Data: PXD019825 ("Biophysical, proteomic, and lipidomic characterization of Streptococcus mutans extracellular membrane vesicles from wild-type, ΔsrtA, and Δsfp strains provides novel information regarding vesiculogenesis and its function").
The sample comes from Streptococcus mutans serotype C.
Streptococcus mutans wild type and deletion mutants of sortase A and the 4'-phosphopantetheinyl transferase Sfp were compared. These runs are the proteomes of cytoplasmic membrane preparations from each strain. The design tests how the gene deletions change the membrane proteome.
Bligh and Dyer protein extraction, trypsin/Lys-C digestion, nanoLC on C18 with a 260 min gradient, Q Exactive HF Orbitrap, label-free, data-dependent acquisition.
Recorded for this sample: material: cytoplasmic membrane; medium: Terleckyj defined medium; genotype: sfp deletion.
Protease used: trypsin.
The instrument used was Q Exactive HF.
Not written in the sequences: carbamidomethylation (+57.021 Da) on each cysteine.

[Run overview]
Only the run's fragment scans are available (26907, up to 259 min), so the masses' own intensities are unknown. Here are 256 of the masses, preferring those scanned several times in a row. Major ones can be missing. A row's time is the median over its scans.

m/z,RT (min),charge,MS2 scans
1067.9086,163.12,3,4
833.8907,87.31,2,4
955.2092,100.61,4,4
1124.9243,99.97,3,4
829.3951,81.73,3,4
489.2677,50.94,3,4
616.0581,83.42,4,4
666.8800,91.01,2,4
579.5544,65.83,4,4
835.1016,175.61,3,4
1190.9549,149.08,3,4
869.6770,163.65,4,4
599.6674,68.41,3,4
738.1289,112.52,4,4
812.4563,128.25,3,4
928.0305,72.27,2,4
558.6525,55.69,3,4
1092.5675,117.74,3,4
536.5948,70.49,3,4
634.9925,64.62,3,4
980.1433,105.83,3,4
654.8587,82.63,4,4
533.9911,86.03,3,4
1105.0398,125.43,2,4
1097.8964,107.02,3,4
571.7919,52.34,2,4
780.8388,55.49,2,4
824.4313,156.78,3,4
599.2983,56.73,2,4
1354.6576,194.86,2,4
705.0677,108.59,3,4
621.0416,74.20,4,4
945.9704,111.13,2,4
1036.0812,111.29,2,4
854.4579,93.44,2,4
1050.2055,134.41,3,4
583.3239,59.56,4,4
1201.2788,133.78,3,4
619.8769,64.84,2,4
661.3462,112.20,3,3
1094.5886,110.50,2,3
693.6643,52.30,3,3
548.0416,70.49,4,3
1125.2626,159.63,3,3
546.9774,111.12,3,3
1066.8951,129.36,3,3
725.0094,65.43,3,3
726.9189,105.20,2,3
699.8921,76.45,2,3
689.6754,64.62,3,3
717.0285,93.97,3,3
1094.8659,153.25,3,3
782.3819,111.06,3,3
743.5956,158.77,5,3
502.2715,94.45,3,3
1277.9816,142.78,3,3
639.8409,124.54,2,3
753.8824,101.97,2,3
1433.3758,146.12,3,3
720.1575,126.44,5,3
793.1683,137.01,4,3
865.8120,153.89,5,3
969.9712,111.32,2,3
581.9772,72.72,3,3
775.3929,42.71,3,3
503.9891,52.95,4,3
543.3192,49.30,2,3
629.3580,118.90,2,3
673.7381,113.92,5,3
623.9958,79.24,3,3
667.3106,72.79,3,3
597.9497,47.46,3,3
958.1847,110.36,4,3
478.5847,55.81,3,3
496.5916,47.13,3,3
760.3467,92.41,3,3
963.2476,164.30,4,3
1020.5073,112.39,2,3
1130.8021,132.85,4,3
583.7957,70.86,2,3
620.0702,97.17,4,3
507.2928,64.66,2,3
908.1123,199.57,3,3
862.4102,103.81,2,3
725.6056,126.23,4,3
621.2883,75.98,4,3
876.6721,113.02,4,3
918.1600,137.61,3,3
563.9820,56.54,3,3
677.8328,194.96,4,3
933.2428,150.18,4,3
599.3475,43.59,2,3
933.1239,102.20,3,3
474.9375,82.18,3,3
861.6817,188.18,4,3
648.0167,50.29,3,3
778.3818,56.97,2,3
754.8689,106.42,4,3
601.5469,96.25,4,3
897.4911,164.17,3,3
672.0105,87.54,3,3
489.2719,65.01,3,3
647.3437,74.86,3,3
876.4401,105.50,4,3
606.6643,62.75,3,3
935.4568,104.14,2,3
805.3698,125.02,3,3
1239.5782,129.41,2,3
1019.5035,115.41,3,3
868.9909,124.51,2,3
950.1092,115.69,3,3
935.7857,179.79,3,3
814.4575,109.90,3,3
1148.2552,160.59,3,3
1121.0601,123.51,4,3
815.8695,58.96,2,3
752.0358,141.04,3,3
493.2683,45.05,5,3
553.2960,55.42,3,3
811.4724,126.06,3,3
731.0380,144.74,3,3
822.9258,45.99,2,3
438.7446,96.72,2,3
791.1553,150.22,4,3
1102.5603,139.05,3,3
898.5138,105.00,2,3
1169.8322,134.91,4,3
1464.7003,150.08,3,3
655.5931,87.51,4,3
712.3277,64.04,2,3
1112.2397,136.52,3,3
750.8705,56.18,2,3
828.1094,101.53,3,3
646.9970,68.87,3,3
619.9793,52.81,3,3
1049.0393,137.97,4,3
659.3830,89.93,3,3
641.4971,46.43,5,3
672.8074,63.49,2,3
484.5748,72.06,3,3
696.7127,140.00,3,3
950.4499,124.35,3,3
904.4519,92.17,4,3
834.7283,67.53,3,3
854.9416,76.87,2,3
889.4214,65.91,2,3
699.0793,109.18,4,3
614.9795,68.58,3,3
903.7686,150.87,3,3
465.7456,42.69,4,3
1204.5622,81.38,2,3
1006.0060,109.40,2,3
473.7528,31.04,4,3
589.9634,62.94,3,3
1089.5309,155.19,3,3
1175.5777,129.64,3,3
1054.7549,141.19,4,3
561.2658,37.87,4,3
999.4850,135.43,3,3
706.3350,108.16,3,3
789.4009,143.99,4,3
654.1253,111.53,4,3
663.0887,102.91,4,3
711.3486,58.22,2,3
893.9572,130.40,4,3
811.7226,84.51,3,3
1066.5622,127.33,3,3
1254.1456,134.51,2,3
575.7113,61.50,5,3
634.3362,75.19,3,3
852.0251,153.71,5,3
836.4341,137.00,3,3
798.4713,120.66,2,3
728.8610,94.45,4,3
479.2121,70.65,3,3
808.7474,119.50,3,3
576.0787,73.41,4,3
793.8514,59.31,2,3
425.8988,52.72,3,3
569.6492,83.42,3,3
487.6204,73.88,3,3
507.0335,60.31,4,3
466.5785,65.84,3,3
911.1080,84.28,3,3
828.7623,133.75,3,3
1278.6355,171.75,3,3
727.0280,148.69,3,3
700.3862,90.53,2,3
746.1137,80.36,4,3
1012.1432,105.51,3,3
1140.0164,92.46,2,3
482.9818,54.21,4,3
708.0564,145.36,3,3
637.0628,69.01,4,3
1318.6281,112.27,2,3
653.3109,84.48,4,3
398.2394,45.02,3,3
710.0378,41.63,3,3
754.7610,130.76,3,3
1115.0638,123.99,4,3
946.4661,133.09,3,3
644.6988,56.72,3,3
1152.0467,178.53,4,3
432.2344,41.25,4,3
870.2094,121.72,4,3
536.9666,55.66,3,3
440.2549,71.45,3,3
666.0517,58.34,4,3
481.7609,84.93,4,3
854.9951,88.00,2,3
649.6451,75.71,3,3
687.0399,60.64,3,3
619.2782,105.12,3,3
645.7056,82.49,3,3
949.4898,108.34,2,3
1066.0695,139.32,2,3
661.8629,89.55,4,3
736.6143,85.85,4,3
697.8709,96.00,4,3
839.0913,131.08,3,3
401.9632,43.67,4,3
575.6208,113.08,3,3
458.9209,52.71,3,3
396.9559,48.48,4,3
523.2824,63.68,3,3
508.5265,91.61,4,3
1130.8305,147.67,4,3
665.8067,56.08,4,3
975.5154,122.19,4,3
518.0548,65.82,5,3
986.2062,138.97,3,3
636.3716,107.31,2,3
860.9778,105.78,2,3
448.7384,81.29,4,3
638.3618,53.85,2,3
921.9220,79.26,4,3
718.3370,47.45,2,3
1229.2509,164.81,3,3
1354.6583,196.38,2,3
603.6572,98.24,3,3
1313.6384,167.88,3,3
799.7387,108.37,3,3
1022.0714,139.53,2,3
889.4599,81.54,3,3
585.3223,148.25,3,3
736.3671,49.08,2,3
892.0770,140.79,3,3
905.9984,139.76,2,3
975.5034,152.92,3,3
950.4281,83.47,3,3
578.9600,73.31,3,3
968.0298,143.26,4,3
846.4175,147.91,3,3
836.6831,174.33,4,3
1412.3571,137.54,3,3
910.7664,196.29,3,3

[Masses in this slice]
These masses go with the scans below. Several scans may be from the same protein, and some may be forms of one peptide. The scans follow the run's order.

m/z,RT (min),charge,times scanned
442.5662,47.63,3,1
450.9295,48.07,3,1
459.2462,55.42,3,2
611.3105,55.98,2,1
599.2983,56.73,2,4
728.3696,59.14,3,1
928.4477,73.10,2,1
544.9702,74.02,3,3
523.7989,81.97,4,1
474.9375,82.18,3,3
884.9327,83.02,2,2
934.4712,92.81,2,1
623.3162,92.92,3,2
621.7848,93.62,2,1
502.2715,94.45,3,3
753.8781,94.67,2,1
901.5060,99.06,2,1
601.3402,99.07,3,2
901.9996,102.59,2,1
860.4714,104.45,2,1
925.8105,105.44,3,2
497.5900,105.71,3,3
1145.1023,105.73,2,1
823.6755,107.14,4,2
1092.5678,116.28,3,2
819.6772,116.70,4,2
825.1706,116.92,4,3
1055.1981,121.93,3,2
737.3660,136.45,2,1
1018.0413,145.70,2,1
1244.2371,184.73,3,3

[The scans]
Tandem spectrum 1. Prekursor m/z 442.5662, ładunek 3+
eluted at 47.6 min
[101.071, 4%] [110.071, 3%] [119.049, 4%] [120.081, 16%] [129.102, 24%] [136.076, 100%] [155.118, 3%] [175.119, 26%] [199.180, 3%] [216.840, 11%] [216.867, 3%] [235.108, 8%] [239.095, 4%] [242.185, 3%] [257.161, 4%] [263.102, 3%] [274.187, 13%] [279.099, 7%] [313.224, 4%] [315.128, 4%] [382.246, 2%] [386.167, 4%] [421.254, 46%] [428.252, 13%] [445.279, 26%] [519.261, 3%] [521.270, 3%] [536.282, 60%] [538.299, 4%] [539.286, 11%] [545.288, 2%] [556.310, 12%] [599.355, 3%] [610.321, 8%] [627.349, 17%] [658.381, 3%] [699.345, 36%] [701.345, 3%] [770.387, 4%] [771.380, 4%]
Peaks accounted for: 175.119 = y1 +R | 274.187 = y2 +V | 421.254 = y3 +F | 536.282 = y4 +D | 699.345 = y5 +Y | 770.387 = y6 +A | 242.185 = b2 +KL | 313.224 = b3 +A | 428.252 = b4 +D | 556.310 = b5 +Q | 627.349 = b6 +A | 257.161 = y2-17 | 519.261 = y4-17 | 538.299 = b5-18 | 539.286 = b5-17 | 610.321 = b6-17 | 599.355 = a6 | 235.108 = int AY | 263.102 = int DF | 279.099 = int YD | 315.128 = int ADQ | 386.167 = int ADQA | 101.071 = immonium Q | 120.081 = immonium F | 136.076 = immonium Y
Plausible peptides:
1) KLADQAYDFVR: 0.99
Source protein: Small ribosomal subunit protein uS2 (rpsB, Q8DS11)

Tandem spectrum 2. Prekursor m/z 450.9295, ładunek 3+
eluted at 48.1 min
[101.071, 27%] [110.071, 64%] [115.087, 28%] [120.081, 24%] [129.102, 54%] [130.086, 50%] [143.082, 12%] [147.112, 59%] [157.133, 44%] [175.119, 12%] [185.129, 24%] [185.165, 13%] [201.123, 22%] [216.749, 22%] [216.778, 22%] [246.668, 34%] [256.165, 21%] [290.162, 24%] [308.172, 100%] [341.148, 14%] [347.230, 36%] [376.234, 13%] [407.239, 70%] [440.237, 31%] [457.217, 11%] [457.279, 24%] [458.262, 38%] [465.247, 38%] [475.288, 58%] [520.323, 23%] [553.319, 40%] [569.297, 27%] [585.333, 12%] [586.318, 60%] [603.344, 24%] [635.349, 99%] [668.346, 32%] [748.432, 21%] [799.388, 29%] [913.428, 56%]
Peaks accounted for: 147.112 = y1 +K | 347.230 = y3 +TV | 475.288 = y4 +Q | 603.344 = y5 +Q | 308.172 = b3 +GIH | 407.239 = b4 +V | 520.323 = b5 +I | 635.349 = b6 +D | 748.432 = b7 +L | 129.102 = y1-18 | 130.086 = y1-17 | 457.279 = y4-18 | 458.262 = y4-17 | 585.333 = y5-18 | 586.318 = y5-17 | 290.162 = b3-18 | 201.123 = int TV | 465.247 = int HVID | 101.071 = immonium Q | 110.071 = immonium H
Plausible peptides:
1) GIHVIDLQQTVK: 0.99
Source protein: Small ribosomal subunit protein uS2 (rpsB, Q8DS11)

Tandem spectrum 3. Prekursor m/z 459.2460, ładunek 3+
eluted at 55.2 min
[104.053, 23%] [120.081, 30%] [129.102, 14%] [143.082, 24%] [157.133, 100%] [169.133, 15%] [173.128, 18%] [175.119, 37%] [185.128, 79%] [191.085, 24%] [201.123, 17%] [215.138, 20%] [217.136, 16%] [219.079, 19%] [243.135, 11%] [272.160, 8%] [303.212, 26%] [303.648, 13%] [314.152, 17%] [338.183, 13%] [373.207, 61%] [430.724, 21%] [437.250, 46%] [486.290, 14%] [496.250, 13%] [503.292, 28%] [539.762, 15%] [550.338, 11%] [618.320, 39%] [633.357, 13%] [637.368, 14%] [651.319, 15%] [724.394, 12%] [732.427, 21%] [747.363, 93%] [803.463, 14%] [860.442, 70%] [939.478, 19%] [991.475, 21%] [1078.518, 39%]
Peaks accounted for: 175.119 = y1 +R | 303.212 = y2 +K | 503.292 = y4 +AE | 618.320 = y5 +D | 747.363 = y6 +E | 860.442 = y7 +I | 430.724 = y7^2+ | 991.475 = y8 +M | 496.250 = y8^2+ | 1078.518 = y9 +S | 539.762 = y9^2+ | 185.128 = b2 +IA | 157.133 = a2 | 173.128 = int LS-28 | 191.085 = int SM-28 | 201.123 = int LS | 215.138 = int IE-28 | 219.079 = int SM | 243.135 = int IE | 272.160 = int ALS | 104.053 = immonium M
Plausible peptides:
1) IALSMIEDAEKR: 0.99
Source protein: Cysteine synthase (cysK, A0AAX1JZP6)

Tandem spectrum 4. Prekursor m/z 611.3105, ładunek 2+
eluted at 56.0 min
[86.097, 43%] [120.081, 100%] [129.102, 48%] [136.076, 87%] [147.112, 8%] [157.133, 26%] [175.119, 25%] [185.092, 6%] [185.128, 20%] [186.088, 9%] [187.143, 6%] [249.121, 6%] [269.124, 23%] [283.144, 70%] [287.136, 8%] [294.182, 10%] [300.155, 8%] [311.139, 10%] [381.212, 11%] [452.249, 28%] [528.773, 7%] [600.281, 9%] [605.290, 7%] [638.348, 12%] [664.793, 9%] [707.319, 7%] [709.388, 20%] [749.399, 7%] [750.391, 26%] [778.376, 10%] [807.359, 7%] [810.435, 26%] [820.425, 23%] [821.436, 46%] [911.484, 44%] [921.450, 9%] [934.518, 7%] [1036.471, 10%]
Peaks accounted for: 147.112 = y1 +K | 294.182 = y2 +F | 381.212 = y3 +S | 452.249 = y4 +A | 638.348 = y6 +SV | 709.388 = y7 +A | 810.435 = y8 +T | 911.484 = y9 +T | 311.139 = b2 +FY | 129.102 = y1-18 | 528.773 = y10-18^2+ | 283.144 = a2 | 120.081 = immonium F | 136.076 = immonium Y
Plausible peptides:
1) FYTTASVASFK: 0.99
Source protein: Glutamate racemase (murI, Q8DSQ5)

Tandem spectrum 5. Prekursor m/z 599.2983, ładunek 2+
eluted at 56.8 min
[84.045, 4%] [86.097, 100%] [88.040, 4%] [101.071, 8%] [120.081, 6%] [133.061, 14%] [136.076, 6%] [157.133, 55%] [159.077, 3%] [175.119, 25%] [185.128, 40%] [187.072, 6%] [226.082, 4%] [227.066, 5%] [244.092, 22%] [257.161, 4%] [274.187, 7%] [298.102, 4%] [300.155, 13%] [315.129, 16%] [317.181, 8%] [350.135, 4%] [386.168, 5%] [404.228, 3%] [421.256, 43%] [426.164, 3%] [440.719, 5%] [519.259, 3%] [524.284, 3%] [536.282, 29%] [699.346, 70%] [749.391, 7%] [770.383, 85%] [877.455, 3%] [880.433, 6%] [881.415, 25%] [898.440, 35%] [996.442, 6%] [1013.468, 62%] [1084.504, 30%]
Against scan 1, the neutral mass is about 128.09 Da lighter. Recurring here: scan 1's y1, y2, y3, y4, y5 and y6. Moved by the same mass: that scan's b3 to 185.128 (b2 here), b4 to 300.155 (b3 here).
Peaks accounted for: 175.119 = y1 +R | 274.187 = y2 +V | 421.256 = y3 +F | 536.282 = y4 +D | 699.346 = y5 +Y | 770.383 = y6 +A | 898.440 = y7 +Q | 1013.468 = y8 +D | 1084.504 = y9 +A | 185.128 = b2 +LA | 300.155 = b3 +D | 257.161 = y2-17 | 404.228 = y3-17 | 519.259 = y4-17 | 880.433 = y7-18 | 881.415 = y7-17 | 440.719 = y7-18^2+ | 996.442 = y8-17 | 157.133 = a2 | 159.077 = int AD-28 | 187.072 = int AD | 244.092 = int DQ | 315.129 = int ADQ | 350.135 = int AYD | 386.168 = int ADQA | 426.164 = int YDF | 84.045 = immonium Q-17 | 86.097 = immonium L/I | 88.040 = immonium D | 101.071 = immonium Q | 120.081 = immonium F | 136.076 = immonium Y
Plausible peptides:
1) LADQAYDFVR: 0.99
Source protein: Small ribosomal subunit protein uS2 (rpsB, Q8DS11)

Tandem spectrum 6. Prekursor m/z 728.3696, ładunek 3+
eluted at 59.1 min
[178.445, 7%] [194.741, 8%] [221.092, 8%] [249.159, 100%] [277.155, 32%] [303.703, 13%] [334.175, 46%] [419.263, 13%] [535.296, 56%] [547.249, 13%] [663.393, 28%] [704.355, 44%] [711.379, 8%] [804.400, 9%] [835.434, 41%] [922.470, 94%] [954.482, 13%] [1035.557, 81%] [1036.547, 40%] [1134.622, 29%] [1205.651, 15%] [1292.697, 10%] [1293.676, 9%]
Peaks accounted for: 535.296 = y5 | 663.393 = y6 +K | 835.434 = y8 +GD | 922.470 = y9 +S | 1035.557 = y10 +L | 1134.622 = y11 +V | 1205.651 = y12 +A | 1292.697 = y13 +S | 711.379 = y14^2+ +E | 804.400 = y16^2+ +AD | 277.155 = b2 +IY | 334.175 = b3 +G | 249.159 = a2 | 221.092 = int YG
Plausible peptides:
1) IYGLEADESAVLSGDKPGPHK: 0.99
Source protein: Cysteine synthase (cysK, A0AAX1JZP6)

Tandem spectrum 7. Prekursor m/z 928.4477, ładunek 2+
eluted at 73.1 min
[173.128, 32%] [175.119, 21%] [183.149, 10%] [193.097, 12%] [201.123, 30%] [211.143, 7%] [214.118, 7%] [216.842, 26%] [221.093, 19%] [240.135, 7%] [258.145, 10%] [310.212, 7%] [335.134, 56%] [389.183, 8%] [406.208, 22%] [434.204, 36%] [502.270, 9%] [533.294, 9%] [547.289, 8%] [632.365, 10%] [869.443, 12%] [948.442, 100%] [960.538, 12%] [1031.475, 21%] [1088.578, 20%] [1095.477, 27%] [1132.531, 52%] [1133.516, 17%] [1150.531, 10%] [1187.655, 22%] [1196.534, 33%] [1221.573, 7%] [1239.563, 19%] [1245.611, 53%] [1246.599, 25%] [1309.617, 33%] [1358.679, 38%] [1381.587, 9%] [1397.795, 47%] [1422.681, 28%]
Peaks accounted for: 175.119 = y1 +R | 948.442 = y8 | 1095.477 = y9 +M(ox) | 1196.534 = y10 +T | 1309.617 = y11 +I | 1422.681 = y12 +I | 221.093 = b2 +GY | 335.134 = b3 +N | 434.204 = b4 +V | 547.289 = b5 +I | 1031.475 = y9-64 | 1132.531 = y10-64 | 1245.611 = y11-64 | 193.097 = a2 | 406.208 = a4 | 214.118 = int NV
Plausible peptides:
1) GYNVIITM(ox)PETMSVER: 0.99
Source protein: Cysteine synthase (cysK, A0AAX1JZP6)
Probably mixed in: TVVGTPIVQGATVVGTVEK [z=2] - 201.123 = b2 | 533.294 = y5 | 632.365 = y6 | 960.538 = y10 | 1397.795 = y14

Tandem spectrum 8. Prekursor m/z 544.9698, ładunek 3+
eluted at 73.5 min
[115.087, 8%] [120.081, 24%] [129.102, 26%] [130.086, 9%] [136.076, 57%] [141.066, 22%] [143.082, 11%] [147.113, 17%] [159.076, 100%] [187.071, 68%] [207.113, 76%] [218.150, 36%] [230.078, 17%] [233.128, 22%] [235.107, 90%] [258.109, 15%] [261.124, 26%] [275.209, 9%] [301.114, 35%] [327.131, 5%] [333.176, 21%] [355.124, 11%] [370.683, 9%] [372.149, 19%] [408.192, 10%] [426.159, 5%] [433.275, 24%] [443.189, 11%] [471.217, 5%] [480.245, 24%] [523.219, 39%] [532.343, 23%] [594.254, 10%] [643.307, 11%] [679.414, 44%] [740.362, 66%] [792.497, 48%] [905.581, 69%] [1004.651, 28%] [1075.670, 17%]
Peaks accounted for: 147.113 = y1 +K | 275.209 = y2 +K | 433.275 = y4 +GT | 532.343 = y5 +V | 679.414 = y6 +F | 792.497 = y7 +L | 905.581 = y8 +I | 1004.651 = y9 +V | 187.071 = b2 +DA | 258.109 = b3 +A | 443.189 = b5 +AN | 129.102 = y1-18 | 130.086 = y1-17 | 426.159 = b5-17 | 159.076 = a2 | 115.087 = int AA-28 | 143.082 = int AA | 230.078 = int ND | 301.114 = int AND | 372.149 = int AAND | 120.081 = immonium F
Plausible peptides:
1) DAAANDAVILFVGTKK: 0.99
Source protein: Small ribosomal subunit protein uS2 (rpsB, Q8DS11)

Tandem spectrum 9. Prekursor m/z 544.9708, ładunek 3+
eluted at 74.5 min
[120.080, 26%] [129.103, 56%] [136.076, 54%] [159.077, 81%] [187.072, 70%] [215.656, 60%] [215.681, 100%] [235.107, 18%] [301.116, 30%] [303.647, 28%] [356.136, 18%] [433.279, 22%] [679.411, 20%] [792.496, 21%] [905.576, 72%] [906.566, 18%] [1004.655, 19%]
The same precursor as scan 8. Shared peaks include that scan's b2, y4, y6, y7, y8 and y9.
Peaks accounted for: 433.279 = y4 | 679.411 = y6 +FV | 792.496 = y7 +L | 905.576 = y8 +I | 1004.655 = y9 +V | 187.072 = b2 +DA | 129.103 = y1-18 | 159.077 = a2 | 301.116 = int AND | 120.080 = immonium F
Plausible peptides:
1) DAAANDAVILFVGTKK: 0.90
Source protein: Small ribosomal subunit protein uS2 (rpsB, Q8DS11)

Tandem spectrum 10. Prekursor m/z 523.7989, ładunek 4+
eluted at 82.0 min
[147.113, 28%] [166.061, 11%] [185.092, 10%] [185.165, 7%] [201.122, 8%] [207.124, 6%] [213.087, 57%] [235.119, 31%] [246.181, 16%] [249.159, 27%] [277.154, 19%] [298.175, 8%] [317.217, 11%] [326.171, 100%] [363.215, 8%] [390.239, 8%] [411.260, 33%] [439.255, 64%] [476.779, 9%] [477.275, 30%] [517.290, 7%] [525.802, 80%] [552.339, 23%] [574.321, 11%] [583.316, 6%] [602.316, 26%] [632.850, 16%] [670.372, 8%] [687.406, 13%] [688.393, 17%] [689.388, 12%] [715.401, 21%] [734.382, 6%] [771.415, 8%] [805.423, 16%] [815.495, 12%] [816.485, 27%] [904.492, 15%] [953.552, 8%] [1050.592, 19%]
Peaks accounted for: 147.113 = y1 +K | 246.181 = y2 +V | 317.217 = y3 +A | 688.393 = y6 +EQ(deam)I | 816.485 = y7 +K | 953.552 = y8 +H | 477.275 = y8^2+ | 1050.592 = y9 +P | 525.802 = y9^2+ | 583.316 = y10^2+ +D | 632.850 = y11^2+ +V | 689.388 = y12^2+ +I | 326.171 = b3 +IPD | 439.255 = b4 +I | 552.339 = b5 +I | 715.401 = b6 +Y | 670.372 = y6-18 | 517.290 = y9-17^2+ | 298.175 = a3 | 411.260 = a4 | 687.406 = a6 | 185.092 = int PD-28 | 207.124 = int PH-28 | 213.087 = int PD | 235.119 = int PH | 249.159 = int IY-28 | 277.154 = int IY | 363.215 = int PHK | 390.239 = int IIY | 602.316 = int PDIIY | 734.382 = int PHKEQ(deam)I
Plausible peptides:
1) IPDIIYIVDPHKEQ(deam)IAVK: 0.90
Source protein: Small ribosomal subunit protein uS2 (rpsB, Q8DS11)

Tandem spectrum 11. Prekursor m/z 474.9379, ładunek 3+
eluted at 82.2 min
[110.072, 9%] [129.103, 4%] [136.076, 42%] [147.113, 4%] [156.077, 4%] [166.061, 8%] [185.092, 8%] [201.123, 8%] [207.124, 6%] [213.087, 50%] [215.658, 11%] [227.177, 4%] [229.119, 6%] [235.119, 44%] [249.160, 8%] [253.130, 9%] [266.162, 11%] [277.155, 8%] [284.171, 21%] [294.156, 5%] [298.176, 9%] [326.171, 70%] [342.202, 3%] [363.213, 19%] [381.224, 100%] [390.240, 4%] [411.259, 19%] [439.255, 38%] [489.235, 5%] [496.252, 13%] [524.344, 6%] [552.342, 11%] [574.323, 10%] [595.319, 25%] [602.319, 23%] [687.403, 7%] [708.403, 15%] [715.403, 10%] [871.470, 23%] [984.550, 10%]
Compared with scan 10, the neutral mass is about 669.37 Da lighter. Shared peaks include that scan's b3, b4, b5, b6 and y1. Shifted by that mass: scan 10's y8 to 284.171 (y2 here), y9 to 381.224 (y3 here).
Peaks accounted for: 147.113 = y1 +K | 284.171 = y2 +H | 381.224 = y3 +P | 496.252 = y4 +D | 595.319 = y5 +V | 708.403 = y6 +I | 871.470 = y7 +Y | 984.550 = y8 +I | 326.171 = b3 +IPD | 439.255 = b4 +I | 552.342 = b5 +I | 715.403 = b6 +Y | 129.103 = y1-18 | 266.162 = y2-18 | 363.213 = y3-18 | 298.176 = a3 | 411.259 = a4 | 524.344 = a5 | 687.403 = a6 | 185.092 = int PD-28 | 201.123 = int DI-28 | 207.124 = int PH-28 | 213.087 = int PD | 227.177 = int II | 229.119 = int DI | 235.119 = int PH | 249.160 = int IY-28 | 277.155 = int IY | 342.202 = int DII | 390.240 = int IIY | 602.319 = int PDIIY | 110.072 = immonium H | 136.076 = immonium Y
Plausible peptides:
1) IPDIIYIVDPHK: 0.99
Source protein: Small ribosomal subunit protein uS2 (rpsB, Q8DS11)

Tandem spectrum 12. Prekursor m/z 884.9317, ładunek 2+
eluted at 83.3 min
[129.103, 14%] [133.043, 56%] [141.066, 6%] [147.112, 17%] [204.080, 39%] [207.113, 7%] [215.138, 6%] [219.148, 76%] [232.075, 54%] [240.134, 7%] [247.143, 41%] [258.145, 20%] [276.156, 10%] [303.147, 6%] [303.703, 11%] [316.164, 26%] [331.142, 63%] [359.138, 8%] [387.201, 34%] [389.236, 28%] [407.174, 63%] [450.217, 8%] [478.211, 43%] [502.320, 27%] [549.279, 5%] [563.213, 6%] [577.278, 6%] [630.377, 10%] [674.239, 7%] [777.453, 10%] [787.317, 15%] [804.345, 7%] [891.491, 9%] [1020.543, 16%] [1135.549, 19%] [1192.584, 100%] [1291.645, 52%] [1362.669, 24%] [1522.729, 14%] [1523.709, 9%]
Peaks accounted for: 147.112 = y1 +K | 276.156 = y2 +E | 389.236 = y3 +L | 502.320 = y4 +I | 630.377 = y5 +Q | 777.453 = y6 +F | 891.491 = y7 +N | 1020.543 = y8 +E | 1135.549 = y9 +D | 1192.584 = y10 +G | 1291.645 = y11 +V | 1362.669 = y12 +A | 1522.729 = y13 +C | 247.143 = b2 +FV | 407.174 = b3 +C | 478.211 = b4 +A | 577.278 = b5 +V | 129.103 = y1-18 | 258.145 = y2-18 | 219.148 = a2 | 450.217 = a4 | 204.080 = int CA-28 | 232.075 = int CA | 331.142 = int VCA | 133.043 = immonium C(cam)
Plausible peptides:
1) FVCAVGDENFQILEK: 0.99
Source protein: Fructokinase (scrK, Q07211)

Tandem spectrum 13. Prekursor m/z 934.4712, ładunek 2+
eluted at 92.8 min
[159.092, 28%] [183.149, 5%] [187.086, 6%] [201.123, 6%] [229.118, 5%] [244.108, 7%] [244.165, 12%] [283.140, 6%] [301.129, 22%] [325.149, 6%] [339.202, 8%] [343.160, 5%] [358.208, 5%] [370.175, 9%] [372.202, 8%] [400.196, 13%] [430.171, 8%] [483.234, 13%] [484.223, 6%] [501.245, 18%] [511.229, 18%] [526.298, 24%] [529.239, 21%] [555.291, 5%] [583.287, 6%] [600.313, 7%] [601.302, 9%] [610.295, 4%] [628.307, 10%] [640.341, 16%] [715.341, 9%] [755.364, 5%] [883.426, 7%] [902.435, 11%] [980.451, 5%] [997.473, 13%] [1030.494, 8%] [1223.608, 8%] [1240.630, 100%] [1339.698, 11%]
Peaks accounted for: 244.165 = y2 +PK | 358.208 = y3 +N | 526.298 = y5 +PA | 640.341 = y6 +N | 755.364 = y7 +D | 902.435 = y8 +F | 1030.494 = y9 +Q | 1240.630 = y11 +PL | 1339.698 = y12 +V | 229.118 = b2 +EV | 343.160 = b4 +GG | 529.239 = b5 +W | 628.307 = b6 +V | 1223.608 = y11-17 | 325.149 = b4-18 | 511.229 = b5-18 | 610.295 = b6-18 | 201.123 = a2 | 501.245 = a5 | 600.313 = a6 | 244.108 = int GW | 283.140 = int NPA | 301.129 = int GGW | 339.202 = int PLQ | 400.196 = int VGGW | 715.341 = int PLQFDN | 159.092 = immonium W
Plausible peptides:
1) EVGGWVPLQFDNPANPK: 0.99
Source protein: Cysteine synthase (cysK, A0AAX1JZP6)

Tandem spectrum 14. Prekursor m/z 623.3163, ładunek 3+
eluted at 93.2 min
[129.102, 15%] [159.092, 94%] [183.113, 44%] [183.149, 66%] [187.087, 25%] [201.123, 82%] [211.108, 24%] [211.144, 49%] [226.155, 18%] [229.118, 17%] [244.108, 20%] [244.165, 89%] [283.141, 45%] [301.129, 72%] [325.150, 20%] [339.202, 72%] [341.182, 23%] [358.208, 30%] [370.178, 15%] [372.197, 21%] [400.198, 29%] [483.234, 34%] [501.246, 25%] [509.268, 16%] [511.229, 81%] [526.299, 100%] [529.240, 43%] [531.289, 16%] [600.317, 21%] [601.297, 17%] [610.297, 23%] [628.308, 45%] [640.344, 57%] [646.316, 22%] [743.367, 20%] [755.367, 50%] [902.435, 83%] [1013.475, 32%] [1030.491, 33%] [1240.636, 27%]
The same neutral mass as scan 13, at another charge and at about the same time. Recurring here: that scan's y2, y3, y5, y6, y7, y8, y9 and y11.
Peaks accounted for: 244.165 = y2 +PK | 358.208 = y3 +N | 526.299 = y5 +PA | 640.344 = y6 +N | 755.367 = y7 +D | 902.435 = y8 +F | 1030.491 = y9 +Q | 1240.636 = y11 +PL | 229.118 = b2 +EV | 529.240 = b5 +GGW | 628.308 = b6 +V | 129.102 = y1-18 | 226.155 = y2-18 | 341.182 = y3-17 | 509.268 = y5-17 | 1013.475 = y9-17 | 211.108 = b2-18 | 325.150 = b4-18 | 511.229 = b5-18 | 610.297 = b6-18 | 201.123 = a2 | 501.246 = a5 | 600.317 = a6 | 183.149 = int PL-28 | 211.144 = int PL | 244.108 = int GW | 283.141 = int NPA | 301.129 = int GGW | 339.202 = int PLQ | 400.198 = int VGGW | 601.297 = int PLQFD | 159.092 = immonium W
Plausible peptides:
1) EVGGWVPLQFDNPANPK: 0.99
Source protein: Cysteine synthase (cysK, A0AAX1JZP6)

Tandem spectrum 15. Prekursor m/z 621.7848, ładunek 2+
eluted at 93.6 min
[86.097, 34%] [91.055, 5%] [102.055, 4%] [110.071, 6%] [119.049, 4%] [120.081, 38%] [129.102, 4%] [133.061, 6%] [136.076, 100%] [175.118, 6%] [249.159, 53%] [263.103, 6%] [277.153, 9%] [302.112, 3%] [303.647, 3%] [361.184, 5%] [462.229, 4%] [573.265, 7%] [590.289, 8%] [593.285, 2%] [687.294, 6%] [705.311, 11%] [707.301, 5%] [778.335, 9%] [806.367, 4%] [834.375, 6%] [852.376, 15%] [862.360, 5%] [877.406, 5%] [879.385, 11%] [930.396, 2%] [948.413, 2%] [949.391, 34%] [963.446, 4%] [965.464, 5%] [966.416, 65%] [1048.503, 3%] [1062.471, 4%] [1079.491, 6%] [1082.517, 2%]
Peaks accounted for: 133.061 = y1 +N | 707.301 = y5 | 778.335 = y6 +A | 879.385 = y7 +T | 966.416 = y8 +S | 1079.491 = y9 +L | 277.153 = b2 +YL | 963.446 = b8 | 263.103 = y2-17 | 862.360 = y7-17 | 948.413 = y8-18 | 949.391 = y8-17 | 1062.471 = y9-17 | 249.159 = a2 | 86.097 = immonium L/I | 120.081 = immonium F | 136.076 = immonium Y
Plausible peptides:
1) YLSTALYEFN and a sodium ion in place of a proton (+21.982 Da), position not fixed by the fragments: 0.90
Source protein: Cysteine synthase (cysK, A0AAX1JZP6)

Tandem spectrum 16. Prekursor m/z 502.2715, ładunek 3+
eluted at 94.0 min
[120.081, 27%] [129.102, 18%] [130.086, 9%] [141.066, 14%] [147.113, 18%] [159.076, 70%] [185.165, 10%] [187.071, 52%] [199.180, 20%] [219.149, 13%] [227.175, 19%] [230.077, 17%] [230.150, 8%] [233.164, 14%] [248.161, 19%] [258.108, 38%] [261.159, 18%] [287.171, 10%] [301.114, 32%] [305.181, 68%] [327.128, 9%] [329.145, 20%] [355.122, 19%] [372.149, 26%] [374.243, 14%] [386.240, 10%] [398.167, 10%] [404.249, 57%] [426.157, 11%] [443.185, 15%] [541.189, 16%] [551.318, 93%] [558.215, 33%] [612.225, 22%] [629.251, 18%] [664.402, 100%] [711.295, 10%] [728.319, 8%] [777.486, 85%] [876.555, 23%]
Against scan 8, this peptide measures about 128.09 Da lighter. The peaks in common include scan 8's b2, b3, b5 and y1. Moved by the same mass: scan 8's y4 to 305.181 (y3 here), y5 to 404.249 (y4 here), y6 to 551.318 (y5 here), y7 to 664.402 (y6 here), y8 to 777.486 (y7 here).
Peaks accounted for: 147.113 = y1 +K | 248.161 = y2 +T | 305.181 = y3 +G | 404.249 = y4 +V | 551.318 = y5 +F | 664.402 = y6 +L | 777.486 = y7 +I | 876.555 = y8 +V | 187.071 = b2 +DA | 258.108 = b3 +A | 329.145 = b4 +A | 443.185 = b5 +N | 558.215 = b6 +D | 629.251 = b7 +A | 728.319 = b8 +V | 129.102 = y1-18 | 130.086 = y1-17 | 230.150 = y2-18 | 287.171 = y3-18 | 386.240 = y4-18 | 426.157 = b5-17 | 541.189 = b6-17 | 612.225 = b7-17 | 711.295 = b8-17 | 159.076 = a2 | 199.180 = int IL-28 | 227.175 = int IL | 230.077 = int ND | 233.164 = int LF-28 | 261.159 = int LF | 301.114 = int AND | 372.149 = int AAND | 374.243 = int ILF | 120.081 = immonium F
Plausible peptides:
1) DAAANDAVILFVGTK: 0.99
Source protein: Small ribosomal subunit protein uS2 (rpsB, Q8DS11)

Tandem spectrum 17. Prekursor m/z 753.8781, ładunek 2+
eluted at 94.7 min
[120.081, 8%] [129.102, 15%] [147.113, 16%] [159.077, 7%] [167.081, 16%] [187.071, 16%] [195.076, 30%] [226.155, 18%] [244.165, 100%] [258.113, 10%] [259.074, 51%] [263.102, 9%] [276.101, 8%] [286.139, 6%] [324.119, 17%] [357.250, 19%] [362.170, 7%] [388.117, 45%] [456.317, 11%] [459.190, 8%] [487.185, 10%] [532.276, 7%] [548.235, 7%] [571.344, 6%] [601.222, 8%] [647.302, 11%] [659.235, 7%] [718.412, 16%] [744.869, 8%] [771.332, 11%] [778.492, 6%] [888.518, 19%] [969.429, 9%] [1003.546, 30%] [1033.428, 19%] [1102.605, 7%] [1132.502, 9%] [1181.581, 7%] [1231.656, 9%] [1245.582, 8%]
Peaks accounted for: 147.113 = y1 +K | 244.165 = y2 +P | 357.250 = y3 +L | 456.317 = y4 +V | 571.344 = y5 +D | 718.412 = y6 +F | 888.518 = y8 +GI | 1003.546 = y9 +D | 1102.605 = y10 +V | 1231.656 = y11 +E | 276.101 = b2 +QM(ox) | 129.102 = y1-18 | 226.155 = y2-18 | 259.074 = b2-17 | 388.117 = b3-17 | 487.185 = b4-17 | 601.222 = b5-18 | 659.235 = b6-17 | 771.332 = b7-18 | 1033.428 = b9-18 | 1132.502 = b10-18 | 1245.582 = b11-18 | 744.869 = precursor-18^2+ | 263.102 = int FD | 286.139 = int DGI | 362.170 = int FDV | 120.081 = immonium F
Plausible peptides:
1) QM(ox)EVDGIFDVLPK: 0.99
Source protein: Small ribosomal subunit protein uS2 (rpsB, Q8DS11)

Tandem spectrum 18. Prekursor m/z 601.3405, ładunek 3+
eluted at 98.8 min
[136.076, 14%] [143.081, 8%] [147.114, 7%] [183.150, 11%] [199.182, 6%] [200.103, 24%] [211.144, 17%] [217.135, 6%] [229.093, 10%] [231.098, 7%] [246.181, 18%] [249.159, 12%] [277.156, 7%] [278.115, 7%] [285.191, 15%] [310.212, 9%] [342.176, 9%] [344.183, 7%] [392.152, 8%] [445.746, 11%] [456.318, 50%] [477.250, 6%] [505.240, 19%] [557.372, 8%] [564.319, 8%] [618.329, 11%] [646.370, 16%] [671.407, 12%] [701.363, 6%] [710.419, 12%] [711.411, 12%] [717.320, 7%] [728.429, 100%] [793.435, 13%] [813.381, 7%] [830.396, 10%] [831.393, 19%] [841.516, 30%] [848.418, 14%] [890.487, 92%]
Peaks accounted for: 147.114 = y1 +K | 246.181 = y2 +V | 456.318 = y4 +PI | 557.372 = y5 +T | 671.407 = y6 +N | 728.429 = y7 +G | 841.516 = y8 +I | 277.156 = b2 +IY | 505.240 = b4 +NN | 618.329 = b5 +I | 848.418 = b7 +TE | 710.419 = y7-18 | 711.411 = y7-17 | 701.363 = b6-18 | 830.396 = b7-18 | 831.393 = b7-17 | 249.159 = a2 | 477.250 = a4 | 183.150 = int PI-28 | 211.144 = int PI | 229.093 = int NN | 231.098 = int TE | 278.115 = int YN | 310.212 = int PIV | 342.176 = int NNI | 344.183 = int ITE | 136.076 = immonium Y
Plausible peptides:
1) IYNNITELIGNTPIVK: 0.99
Source protein: Cysteine synthase (cysK, A0AAX1JZP6)
Probably mixed in: AAGLPFGPLFGR [z=2] - 143.081 = b2 | 200.103 = b3 | 646.370 = y6 | 793.435 = y7 | 890.487 = y8

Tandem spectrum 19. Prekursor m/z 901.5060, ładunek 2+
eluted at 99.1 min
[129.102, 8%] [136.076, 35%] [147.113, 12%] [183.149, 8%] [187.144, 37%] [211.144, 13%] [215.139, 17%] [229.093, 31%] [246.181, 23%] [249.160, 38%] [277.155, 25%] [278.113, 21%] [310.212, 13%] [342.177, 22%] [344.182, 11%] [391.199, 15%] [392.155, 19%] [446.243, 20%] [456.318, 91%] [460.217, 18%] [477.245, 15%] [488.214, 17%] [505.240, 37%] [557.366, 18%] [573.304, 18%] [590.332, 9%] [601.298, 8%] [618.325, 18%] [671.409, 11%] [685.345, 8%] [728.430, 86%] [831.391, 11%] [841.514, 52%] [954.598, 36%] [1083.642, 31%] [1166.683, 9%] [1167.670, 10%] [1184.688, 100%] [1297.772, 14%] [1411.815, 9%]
Same neutral mass as scan 18, at another charge and at about the same time. Recurring here: scan 18's b5, y1, y2, y4, y5, y6, y7 and y8.
Peaks accounted for: 147.113 = y1 +K | 246.181 = y2 +V | 456.318 = y4 +PI | 557.366 = y5 +T | 671.409 = y6 +N | 728.430 = y7 +G | 841.514 = y8 +I | 954.598 = y9 +L | 1083.642 = y10 +E | 1184.688 = y11 +T | 1297.772 = y12 +I | 1411.815 = y13 +N | 277.155 = b2 +IY | 391.199 = b3 +N | 505.240 = b4 +N | 618.325 = b5 +I | 129.102 = y1-18 | 1166.683 = y11-18 | 1167.670 = y11-17 | 488.214 = b4-17 | 601.298 = b5-17 | 831.391 = b7-17 | 249.160 = a2 | 477.245 = a4 | 590.332 = a5 | 183.149 = int PI-28 | 187.144 = int IT-28 | 211.144 = int PI | 215.139 = int IT | 229.093 = int NN | 278.113 = int YN | 310.212 = int PIV | 342.177 = int NNI | 344.182 = int ITE | 392.155 = int YNN | 136.076 = immonium Y
Plausible peptides:
1) IYNNITELIGNTPIVK: 0.99
Source protein: Cysteine synthase (cysK, A0AAX1JZP6)

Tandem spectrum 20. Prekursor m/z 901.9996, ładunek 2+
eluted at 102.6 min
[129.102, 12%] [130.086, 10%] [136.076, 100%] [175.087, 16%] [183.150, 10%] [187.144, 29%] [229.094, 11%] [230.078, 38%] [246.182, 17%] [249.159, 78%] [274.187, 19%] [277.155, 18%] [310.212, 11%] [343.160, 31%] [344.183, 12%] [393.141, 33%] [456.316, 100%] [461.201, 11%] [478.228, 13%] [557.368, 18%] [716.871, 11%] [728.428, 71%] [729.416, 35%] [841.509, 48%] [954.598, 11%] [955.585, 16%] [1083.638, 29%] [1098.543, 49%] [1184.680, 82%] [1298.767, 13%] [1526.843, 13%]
Against scan 18, the neutral mass is about 0.98 Da heavier. Shared peaks include that scan's b2, y2, y4, y5, y7 and y8.
Peaks accounted for: 246.182 = y2 +VK | 456.316 = y4 +PI | 557.368 = y5 +T | 728.428 = y7 +GN | 841.509 = y8 +I | 954.598 = y9 +L | 1083.638 = y10 +E | 1184.680 = y11 +T | 1526.843 = y14 +N(deam)NI | 277.155 = b2 +IY | 129.102 = y1-18 | 130.086 = y1-17 | 249.159 = a2 | 230.078 = int N(deam)N | 310.212 = int PIV | 343.160 = int N(deam)NI | 344.183 = int ITE | 393.141 = int YN(deam)N | 136.076 = immonium Y
Plausible peptides:
1) IYN(deam)NITELIGNTPIVK: 0.55
2) IYNN(deam)ITELIGNTPIVK: 0.35
Source protein: Cysteine synthase (cysK, A0AAX1JZP6)

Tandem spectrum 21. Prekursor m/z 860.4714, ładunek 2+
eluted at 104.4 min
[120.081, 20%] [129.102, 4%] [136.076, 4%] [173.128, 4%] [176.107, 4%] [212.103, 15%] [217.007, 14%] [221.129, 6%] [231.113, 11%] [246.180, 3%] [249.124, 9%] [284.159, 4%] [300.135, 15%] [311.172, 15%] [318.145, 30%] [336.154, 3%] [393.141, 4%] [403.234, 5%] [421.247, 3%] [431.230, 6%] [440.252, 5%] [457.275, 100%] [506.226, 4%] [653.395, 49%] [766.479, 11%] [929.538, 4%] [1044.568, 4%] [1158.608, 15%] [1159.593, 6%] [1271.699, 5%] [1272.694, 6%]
Peaks accounted for: 246.180 = y2 +VK | 457.275 = y4 +PN | 653.395 = y6 +PV | 766.479 = y7 +L | 929.538 = y8 +Y | 1044.568 = y9 +D | 1158.608 = y10 +N | 1271.699 = y11 +L | 249.124 = b2 +FT | 336.154 = b3 +S | 129.102 = y1-18 | 440.252 = y4-17 | 231.113 = b2-18 | 318.145 = b3-18 | 431.230 = b4-18 | 221.129 = a2 | 212.103 = int PN | 311.172 = int VPN | 393.141 = int NDY | 506.226 = int LNDY | 120.081 = immonium F | 136.076 = immonium Y | 1272.694 = y11 M+1
Plausible peptides:
1) FTSLLNDYLPVPNVK: 0.99
Source protein: a variant or close relative of Fructokinase (scrK, Q07211)

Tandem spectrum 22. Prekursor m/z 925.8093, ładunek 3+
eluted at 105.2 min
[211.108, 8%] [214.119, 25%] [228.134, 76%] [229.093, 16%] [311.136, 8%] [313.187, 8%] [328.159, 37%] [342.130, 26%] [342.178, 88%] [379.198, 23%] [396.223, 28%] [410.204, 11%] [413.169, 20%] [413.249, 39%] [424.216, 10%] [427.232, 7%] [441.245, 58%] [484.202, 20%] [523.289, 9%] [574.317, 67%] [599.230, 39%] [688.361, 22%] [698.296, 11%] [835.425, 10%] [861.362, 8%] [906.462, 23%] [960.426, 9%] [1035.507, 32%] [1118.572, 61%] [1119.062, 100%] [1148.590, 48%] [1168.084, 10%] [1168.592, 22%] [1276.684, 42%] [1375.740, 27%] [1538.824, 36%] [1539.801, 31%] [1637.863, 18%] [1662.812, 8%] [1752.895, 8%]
Peaks accounted for: 574.317 = y6 | 688.361 = y7 +N | 835.425 = y8 +F | 906.462 = y9 +A | 1035.507 = y10 +E | 1148.590 = y11 +L | 1276.684 = y12 +K | 1375.740 = y13 +V | 1538.824 = y14 +Y | 1637.863 = y15 +V | 1752.895 = y16 +D | 1118.572 = y21^2+ | 1168.084 = y22^2+ +V | 228.134 = b2 +LN | 342.178 = b3 +N | 441.245 = b4 +V | 211.108 = b2-17 | 424.216 = b4-17 | 523.289 = b5-17 | 413.249 = a4 | 214.119 = int NV | 229.093 = int NN | 313.187 = int NVV | 328.159 = int NNV | 342.130 = int PED | 484.202 = int PEDAA | 599.230 = int PEDAAD | 1168.592 = y22^2+ M+1
Plausible peptides:
1) LNNVVPEDAADVYVKLEAFNPGSSVK: 0.99
Source protein: Cysteine synthase (cysK, A0AAX1JZP6)

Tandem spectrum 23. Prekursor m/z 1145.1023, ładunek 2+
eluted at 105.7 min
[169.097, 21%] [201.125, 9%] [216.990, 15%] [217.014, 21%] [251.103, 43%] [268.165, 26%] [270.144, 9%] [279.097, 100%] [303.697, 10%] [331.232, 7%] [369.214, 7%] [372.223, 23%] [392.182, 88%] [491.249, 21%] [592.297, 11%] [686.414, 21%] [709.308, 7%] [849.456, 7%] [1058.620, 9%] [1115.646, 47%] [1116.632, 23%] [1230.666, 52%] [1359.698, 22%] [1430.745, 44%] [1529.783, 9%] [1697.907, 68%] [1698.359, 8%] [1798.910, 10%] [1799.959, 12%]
Peaks accounted for: 331.232 = y3 +LAK | 686.414 = y7 | 1058.620 = y11 | 1115.646 = y12 +G | 1230.666 = y13 +N(deam) | 1359.698 = y14 +E | 1430.745 = y15 +A | 1697.907 = y18 +PAV | 849.456 = y18^2+ | 279.097 = b2 +DY | 392.182 = b3 +I | 491.249 = b4 +V | 592.297 = b5 +T | 201.125 = y2-17 | 251.103 = a2 | 169.097 = int PA | 268.165 = int PAV | 270.144 = int TPA | 369.214 = int VTPA
Plausible peptides:
1) DYIVTPAVAEN(deam)GSATLGNLALAK: 0.95
Source protein: Fructokinase (scrK, Q07211)

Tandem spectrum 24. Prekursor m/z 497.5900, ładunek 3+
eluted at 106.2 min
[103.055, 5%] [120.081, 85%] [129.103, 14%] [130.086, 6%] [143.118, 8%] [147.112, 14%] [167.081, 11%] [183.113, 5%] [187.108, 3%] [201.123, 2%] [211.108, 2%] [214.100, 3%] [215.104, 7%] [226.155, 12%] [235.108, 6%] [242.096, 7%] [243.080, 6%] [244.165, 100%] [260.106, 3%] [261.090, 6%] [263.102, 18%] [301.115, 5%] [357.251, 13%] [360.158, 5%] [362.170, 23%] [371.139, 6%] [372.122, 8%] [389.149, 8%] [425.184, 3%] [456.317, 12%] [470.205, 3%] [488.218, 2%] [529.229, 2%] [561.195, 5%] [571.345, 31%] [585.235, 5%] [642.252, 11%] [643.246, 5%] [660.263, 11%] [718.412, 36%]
Against scan 17, the neutral mass is about 15.99 Da lighter. Recurring here: that scan's y1, y2, y3, y4, y5 and y6. Moved by the same mass: scan 17's b2 to 260.106.
Peaks accounted for: 147.112 = y1 +K | 244.165 = y2 +P | 357.251 = y3 +L | 456.317 = y4 +V | 571.345 = y5 +D | 718.412 = y6 +F | 260.106 = b2 +QM | 389.149 = b3 +E | 488.218 = b4 +V | 660.263 = b6 +DG | 129.103 = y1-18 | 130.086 = y1-17 | 226.155 = y2-18 | 242.096 = b2-18 | 243.080 = b2-17 | 371.139 = b3-18 | 372.122 = b3-17 | 470.205 = b4-18 | 585.235 = b5-18 | 642.252 = b6-18 | 187.108 = int VD-28 | 215.104 = int VD | 235.108 = int FD-28 | 261.090 = int ME | 263.102 = int FD | 360.158 = int MEV | 362.170 = int FDV | 120.081 = immonium F
Plausible peptides:
1) QMEVDGIFDVLPK: 0.99
Source protein: Small ribosomal subunit protein uS2 (rpsB, Q8DS11)

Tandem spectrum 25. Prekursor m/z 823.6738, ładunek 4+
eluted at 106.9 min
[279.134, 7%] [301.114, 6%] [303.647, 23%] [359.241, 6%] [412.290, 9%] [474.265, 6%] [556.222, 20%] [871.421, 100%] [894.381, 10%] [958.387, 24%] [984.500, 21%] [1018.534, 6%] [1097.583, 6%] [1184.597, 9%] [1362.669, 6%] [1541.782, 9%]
Peaks accounted for: 359.241 = y3 +AIR | 474.265 = y4 +D | 871.421 = y8 | 984.500 = y9 +I | 1097.583 = y10 +I | 412.290 = b4 | 301.114 = int NAD | 556.222 = int PDDID
Plausible peptides:
1) KLGIPVVAM(ox)VDTNADPDDIDVIIPANDDAIR: 0.60
Source protein: Small ribosomal subunit protein uS2 (rpsB, Q8DS11), if the peptide is right

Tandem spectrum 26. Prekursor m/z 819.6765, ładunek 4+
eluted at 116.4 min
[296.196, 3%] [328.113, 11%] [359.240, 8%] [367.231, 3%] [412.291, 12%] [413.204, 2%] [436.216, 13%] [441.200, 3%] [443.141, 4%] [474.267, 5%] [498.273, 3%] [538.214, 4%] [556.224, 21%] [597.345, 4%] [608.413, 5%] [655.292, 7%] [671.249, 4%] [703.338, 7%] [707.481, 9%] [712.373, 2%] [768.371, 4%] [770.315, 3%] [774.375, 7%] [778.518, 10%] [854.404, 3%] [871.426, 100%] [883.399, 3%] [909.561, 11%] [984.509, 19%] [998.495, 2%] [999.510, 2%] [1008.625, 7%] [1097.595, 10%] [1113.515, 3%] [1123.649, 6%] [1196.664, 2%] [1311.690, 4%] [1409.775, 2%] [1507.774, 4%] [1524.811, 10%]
Peaks accounted for: 359.240 = y3 +AIR | 474.267 = y4 +D | 703.338 = y6 +ND | 774.375 = y7 +A | 871.426 = y8 +P | 436.216 = y8^2+ | 984.509 = y9 +I | 1097.595 = y10 +I | 1196.664 = y11 +V | 1311.690 = y12 +D | 412.291 = b4 | 608.413 = b6 +PV | 707.481 = b7 +V | 778.518 = b8 +A | 909.561 = b9 +M | 1008.625 = b10 +V | 1123.649 = b11 +D | 1409.775 = b14 +TNA | 1524.811 = b15 +D | 854.404 = y8-17 | 296.196 = b6-17^2+ | 1507.774 = b15-17 | 328.113 = int DPD | 367.231 = int GIPV | 441.200 = int PDDI | 443.141 = int DPDD | 498.273 = int PVVAM | 556.224 = int PDDID | 597.345 = int PVVAMV | 655.292 = int PDDIDV
Plausible peptides:
1) KLGIPVVAMVDTNADPDDIDVIIPANDDAIR: 0.99
Source protein: Small ribosomal subunit protein uS2 (rpsB, Q8DS11)

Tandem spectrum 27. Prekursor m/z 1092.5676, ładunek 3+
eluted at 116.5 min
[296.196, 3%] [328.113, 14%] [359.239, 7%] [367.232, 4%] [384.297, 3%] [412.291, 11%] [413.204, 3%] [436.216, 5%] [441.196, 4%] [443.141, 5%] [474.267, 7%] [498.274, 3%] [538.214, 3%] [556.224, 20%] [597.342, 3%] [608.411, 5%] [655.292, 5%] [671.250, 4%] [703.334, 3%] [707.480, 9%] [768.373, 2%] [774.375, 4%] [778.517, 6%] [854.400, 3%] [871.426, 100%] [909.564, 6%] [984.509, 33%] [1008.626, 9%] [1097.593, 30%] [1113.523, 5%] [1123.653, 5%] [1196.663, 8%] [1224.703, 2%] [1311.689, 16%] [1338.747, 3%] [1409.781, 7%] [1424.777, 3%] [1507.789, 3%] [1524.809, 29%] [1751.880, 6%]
The same neutral mass as scan 26, at another charge and at about the same time. Recurring here: scan 26's y6, y7, y8, y8^2+, y9, y10, y11 and y12.
Peaks accounted for: 359.239 = y3 +AIR | 474.267 = y4 +D | 703.334 = y6 +ND | 774.375 = y7 +A | 871.426 = y8 +P | 436.216 = y8^2+ | 984.509 = y9 +I | 1097.593 = y10 +I | 1196.663 = y11 +V | 1311.689 = y12 +D | 1424.777 = y13 +I | 1751.880 = y16 +PDD | 412.291 = b4 | 608.411 = b6 +PV | 707.480 = b7 +V | 778.517 = b8 +A | 909.564 = b9 +M | 1008.626 = b10 +V | 1123.653 = b11 +D | 1224.703 = b12 +T | 1338.747 = b13 +N | 1409.781 = b14 +A | 1524.809 = b15 +D | 854.400 = y8-17 | 296.196 = b6-17^2+ | 1507.789 = b15-17 | 384.297 = a4 | 328.113 = int DPD | 367.232 = int GIPV | 441.196 = int PDDI | 443.141 = int DPDD | 498.274 = int PVVAM | 556.224 = int PDDID | 597.342 = int PVVAMV | 655.292 = int PDDIDV
Plausible peptides:
1) KLGIPVVAMVDTNADPDDIDVIIPANDDAIR: 0.99
Source protein: Small ribosomal subunit protein uS2 (rpsB, Q8DS11)

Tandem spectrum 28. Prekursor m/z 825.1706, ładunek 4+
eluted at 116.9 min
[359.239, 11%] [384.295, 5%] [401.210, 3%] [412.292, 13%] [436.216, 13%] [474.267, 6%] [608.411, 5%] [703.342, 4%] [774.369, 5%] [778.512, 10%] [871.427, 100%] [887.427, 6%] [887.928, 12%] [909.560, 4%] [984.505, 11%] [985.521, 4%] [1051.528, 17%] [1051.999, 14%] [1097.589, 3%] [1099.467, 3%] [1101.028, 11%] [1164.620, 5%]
Peaks accounted for: 359.239 = y3 +AIR | 474.267 = y4 +D | 703.342 = y6 +ND | 774.369 = y7 +A | 871.427 = y8 +P | 436.216 = y8^2+ | 984.505 = y9 +I | 1097.589 = y10 +I | 887.427 = y16^2+ | 412.292 = b4 | 608.411 = b6 +PV | 778.512 = b8 +VA | 909.560 = b9 +M | 1051.528 = b20^2+ | 1101.028 = b21^2+ +V | 384.295 = a4 | 887.928 = y16^2+ M+1
Plausible peptides:
1) KLGIPVVAMVDTNADPDDIDVIIPANDDAIR + a sodium ion in place of a proton (+21.982 Da) (site open): 0.40
Source protein: Small ribosomal subunit protein uS2 (rpsB, Q8DS11), if the peptide is right

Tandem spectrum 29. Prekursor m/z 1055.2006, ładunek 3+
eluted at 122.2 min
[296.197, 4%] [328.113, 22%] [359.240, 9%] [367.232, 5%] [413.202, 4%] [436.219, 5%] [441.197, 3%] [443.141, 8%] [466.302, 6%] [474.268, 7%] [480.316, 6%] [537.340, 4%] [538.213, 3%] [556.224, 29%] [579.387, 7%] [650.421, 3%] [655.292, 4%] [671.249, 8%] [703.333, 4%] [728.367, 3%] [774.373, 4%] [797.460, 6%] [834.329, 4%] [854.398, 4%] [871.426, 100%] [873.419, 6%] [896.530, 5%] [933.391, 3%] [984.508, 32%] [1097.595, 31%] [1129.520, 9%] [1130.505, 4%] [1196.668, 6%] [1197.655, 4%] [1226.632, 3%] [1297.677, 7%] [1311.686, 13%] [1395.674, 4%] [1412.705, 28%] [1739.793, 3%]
Compared with scan 26, the neutral mass is about 112.10 Da lighter. Shared peaks include scan 26's y6, y7, y8, y8^2+, y9, y10, y11 and y12. Moved by the same mass: that scan's b9 to 797.460 (b8 here), b10 to 896.530 (b9 here), b14 to 1297.677 (b13 here), b15 to 1412.705 (b14 here).
Peaks accounted for: 359.240 = y3 +AIR | 474.268 = y4 +D | 703.333 = y6 +ND | 774.373 = y7 +A | 871.426 = y8 +P | 436.219 = y8^2+ | 984.508 = y9 +I | 1097.595 = y10 +I | 1196.668 = y11 +V | 1311.686 = y12 +D | 480.316 = b5 | 579.387 = b6 +V | 650.421 = b7 +A | 797.460 = b8 +M(ox) | 896.530 = b9 +V | 1226.632 = b12 +DTN | 1297.677 = b13 +A | 1412.705 = b14 +D | 1739.793 = b17 +PDD | 854.398 = y8-17 | 1395.674 = b14-17 | 296.197 = int PVV | 328.113 = int DPD | 367.232 = int GIPV | 441.197 = int PDDI | 443.141 = int DPDD | 556.224 = int PDDID | 655.292 = int PDDIDV
Plausible peptides:
1) LGIPVVAM(ox)VDTNADPDDIDVIIPANDDAIR: 0.99
Source protein: Small ribosomal subunit protein uS2 (rpsB, Q8DS11)

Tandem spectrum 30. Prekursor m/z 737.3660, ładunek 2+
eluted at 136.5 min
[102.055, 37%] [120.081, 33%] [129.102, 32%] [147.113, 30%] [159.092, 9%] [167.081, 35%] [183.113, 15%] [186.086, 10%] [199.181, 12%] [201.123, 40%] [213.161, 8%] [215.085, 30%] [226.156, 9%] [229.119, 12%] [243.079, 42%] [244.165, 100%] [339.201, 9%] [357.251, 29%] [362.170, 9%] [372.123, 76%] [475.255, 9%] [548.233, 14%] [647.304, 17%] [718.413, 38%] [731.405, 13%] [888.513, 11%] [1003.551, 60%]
Against scan 24, this peptide measures about 17.03 Da lighter. Recurring here: that scan's y1, y2, y3 and y6. Moved by the same mass: scan 24's b2 to 243.079, b3 to 372.123.
Peaks accounted for: 147.113 = y1 +K | 244.165 = y2 +P | 357.251 = y3 +L | 718.413 = y6 +FDV | 888.513 = y8 +GI | 1003.551 = y9 +D | 243.079 = b2 +(pyro)-QM | 372.123 = b3 +E | 129.102 = y1-18 | 226.156 = y2-18 | 215.085 = a2 | 201.123 = int EV-28 | 213.161 = int VL | 229.119 = int EV | 362.170 = int FDV | 475.255 = int IFDV | 102.055 = immonium E | 120.081 = immonium F
Plausible peptides:
1) (pyro)-QMEVDGIFDVLPK: 0.99
Source protein: Small ribosomal subunit protein uS2 (rpsB, Q8DS11)

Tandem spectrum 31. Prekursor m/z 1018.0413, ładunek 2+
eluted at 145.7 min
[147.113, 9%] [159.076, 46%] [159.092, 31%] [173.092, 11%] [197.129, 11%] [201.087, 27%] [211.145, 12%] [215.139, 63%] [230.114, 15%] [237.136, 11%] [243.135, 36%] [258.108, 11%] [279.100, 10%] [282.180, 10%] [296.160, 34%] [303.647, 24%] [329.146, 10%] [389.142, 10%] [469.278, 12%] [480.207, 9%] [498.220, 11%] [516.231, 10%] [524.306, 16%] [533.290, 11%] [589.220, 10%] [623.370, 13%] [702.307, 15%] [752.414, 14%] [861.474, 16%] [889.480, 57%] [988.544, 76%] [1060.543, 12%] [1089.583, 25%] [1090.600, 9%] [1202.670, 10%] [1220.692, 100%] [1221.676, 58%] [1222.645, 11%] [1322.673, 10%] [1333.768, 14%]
Peaks accounted for: 469.278 = y4 | 1220.692 = y11 | 1333.768 = y12 +L | 243.135 = b2 +EI | 516.231 = b5 +ASD | 702.307 = b6 +W | 1202.670 = y11-18 | 296.160 = b3-18 | 498.220 = b5-18 | 215.139 = a2 | 282.180 = int PLA | 524.306 = int PLAIE | 159.092 = immonium W
Plausible peptides:
1) EIASDWLPLAIEVEHVTL: 0.90
Source protein: Glutamate racemase (murI, Q8DSQ5)

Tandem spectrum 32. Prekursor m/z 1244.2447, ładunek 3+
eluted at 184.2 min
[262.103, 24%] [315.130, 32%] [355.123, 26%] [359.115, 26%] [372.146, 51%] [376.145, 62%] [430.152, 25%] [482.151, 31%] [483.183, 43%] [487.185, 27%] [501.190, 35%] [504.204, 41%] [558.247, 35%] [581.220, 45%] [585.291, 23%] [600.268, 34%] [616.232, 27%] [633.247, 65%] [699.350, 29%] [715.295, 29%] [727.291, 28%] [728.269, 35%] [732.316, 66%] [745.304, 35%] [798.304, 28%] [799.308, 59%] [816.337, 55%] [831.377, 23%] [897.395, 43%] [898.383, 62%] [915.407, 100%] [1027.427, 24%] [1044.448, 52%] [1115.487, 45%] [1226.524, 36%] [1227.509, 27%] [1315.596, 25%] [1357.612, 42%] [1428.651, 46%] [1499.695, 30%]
Peaks accounted for: 262.103 = y2 +EN | 376.145 = y3 +N | 504.204 = y5 +GA | 633.247 = y6 +E | 732.316 = y7 +V | 831.377 = y8 +V | 315.130 = b3 +QGE | 745.304 = b7 | 816.337 = b8 +A | 915.407 = b9 +V | 1044.448 = b10 +E | 1115.487 = b11 +A | 1357.612 = b13 +EL | 1428.651 = b14 +A | 1499.695 = b15 +A | 715.295 = y7-17 | 727.291 = b7-18 | 728.269 = b7-17 | 799.308 = b8-17 | 897.395 = b9-18 | 898.383 = b9-17 | 1027.427 = b10-17 | 1226.524 = b12-18 | 1227.509 = b12-17
Plausible peptides:
1) QGEDSVEAVEAELAAGETQADSIEEIVEVVEGANEN: 0.90
Source protein: Small ribosomal subunit protein uS2 (rpsB, Q8DS11)

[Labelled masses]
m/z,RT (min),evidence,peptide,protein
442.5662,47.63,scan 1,KLADQAYDFVR,rpsB
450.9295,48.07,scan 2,GIHVIDLQQTVK,rpsB
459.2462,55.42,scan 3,IALSMIEDAEKR,cysK
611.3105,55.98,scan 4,FYTTASVASFK,murI
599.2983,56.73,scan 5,LADQAYDFVR,rpsB
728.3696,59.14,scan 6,IYGLEADESAVLSGDKPGPHK,cysK
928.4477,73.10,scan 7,GYNVIITM(ox)PETMSVER,cysK
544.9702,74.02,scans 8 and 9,DAAANDAVILFVGTKK,rpsB
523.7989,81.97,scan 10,IPDIIYIVDPHKEQ(deam)IAVK,rpsB
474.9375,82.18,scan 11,IPDIIYIVDPHK,rpsB
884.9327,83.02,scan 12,FVCAVGDENFQILEK,scrK
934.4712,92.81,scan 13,EVGGWVPLQFDNPANPK,cysK
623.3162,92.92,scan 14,EVGGWVPLQFDNPANPK,cysK
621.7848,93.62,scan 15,YLSTALYEFN with a sodium ion in place of a proton (+21.982 Da); the site is not settled,cysK
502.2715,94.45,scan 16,DAAANDAVILFVGTK,rpsB
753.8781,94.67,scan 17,QM(ox)EVDGIFDVLPK,rpsB
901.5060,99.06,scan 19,IYNNITELIGNTPIVK,cysK
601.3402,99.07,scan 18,IYNNITELIGNTPIVK,cysK
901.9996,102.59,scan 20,IYN(deam)NITELIGNTPIVK (uncertain),cysK
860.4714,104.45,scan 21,FTSLLNDYLPVPNVK,a variant or close relative of scrK
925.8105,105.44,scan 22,LNNVVPEDAADVYVKLEAFNPGSSVK,cysK
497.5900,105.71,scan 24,QMEVDGIFDVLPK,rpsB
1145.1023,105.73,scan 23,DYIVTPAVAEN(deam)GSATLGNLALAK,scrK
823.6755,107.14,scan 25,KLGIPVVAM(ox)VDTNADPDDIDVIIPANDDAIR (uncertain),"rpsB, if the peptide is right"
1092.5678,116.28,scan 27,KLGIPVVAMVDTNADPDDIDVIIPANDDAIR,rpsB
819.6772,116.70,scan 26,KLGIPVVAMVDTNADPDDIDVIIPANDDAIR,rpsB
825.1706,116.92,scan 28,"KLGIPVVAMVDTNADPDDIDVIIPANDDAIR and a sodium ion in place of a proton (+21.982 Da), position not fixed by the fragments (only a guess)","rpsB, if the peptide is right"
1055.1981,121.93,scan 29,LGIPVVAM(ox)VDTNADPDDIDVIIPANDDAIR,rpsB
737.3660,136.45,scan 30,(pyro)-QMEVDGIFDVLPK,rpsB
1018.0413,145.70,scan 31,EIASDWLPLAIEVEHVTL,murI
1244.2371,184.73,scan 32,QGEDSVEAVEAELAAGETQADSIEEIVEVVEGANEN,rpsB

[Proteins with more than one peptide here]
- Scans 1, 2, 5, 8, 9, 10, 11, 16, 17, 24, 26, 27, 29, 30 and 32: 11 peptides of Small ribosomal subunit protein uS2 (rpsB, Q8DS11). These scans cover residues 37-74, 119-131, 157-174, 178-208 and 226-261 of its 261 residues. Scans 25 and 28 may belong here too.
- Scans 3, 6, 7, 13, 14, 15, 18, 19, 20 and 22: 7 peptides of Cysteine synthase (cysK, A0AAX1JZP6). These scans cover residues 4-45, 48-59, 88-103, 136-152, 200-220 and 299-308 of its 308 residues.
- Scans 4 and 31: 2 peptides of Glutamate racemase (murI, Q8DSQ5). These scans cover residues 236-264 of its 264 residues.
- Scans 12, 21 and 23: 3 peptides of Fructokinase (scrK, Q07211) or of its close relatives.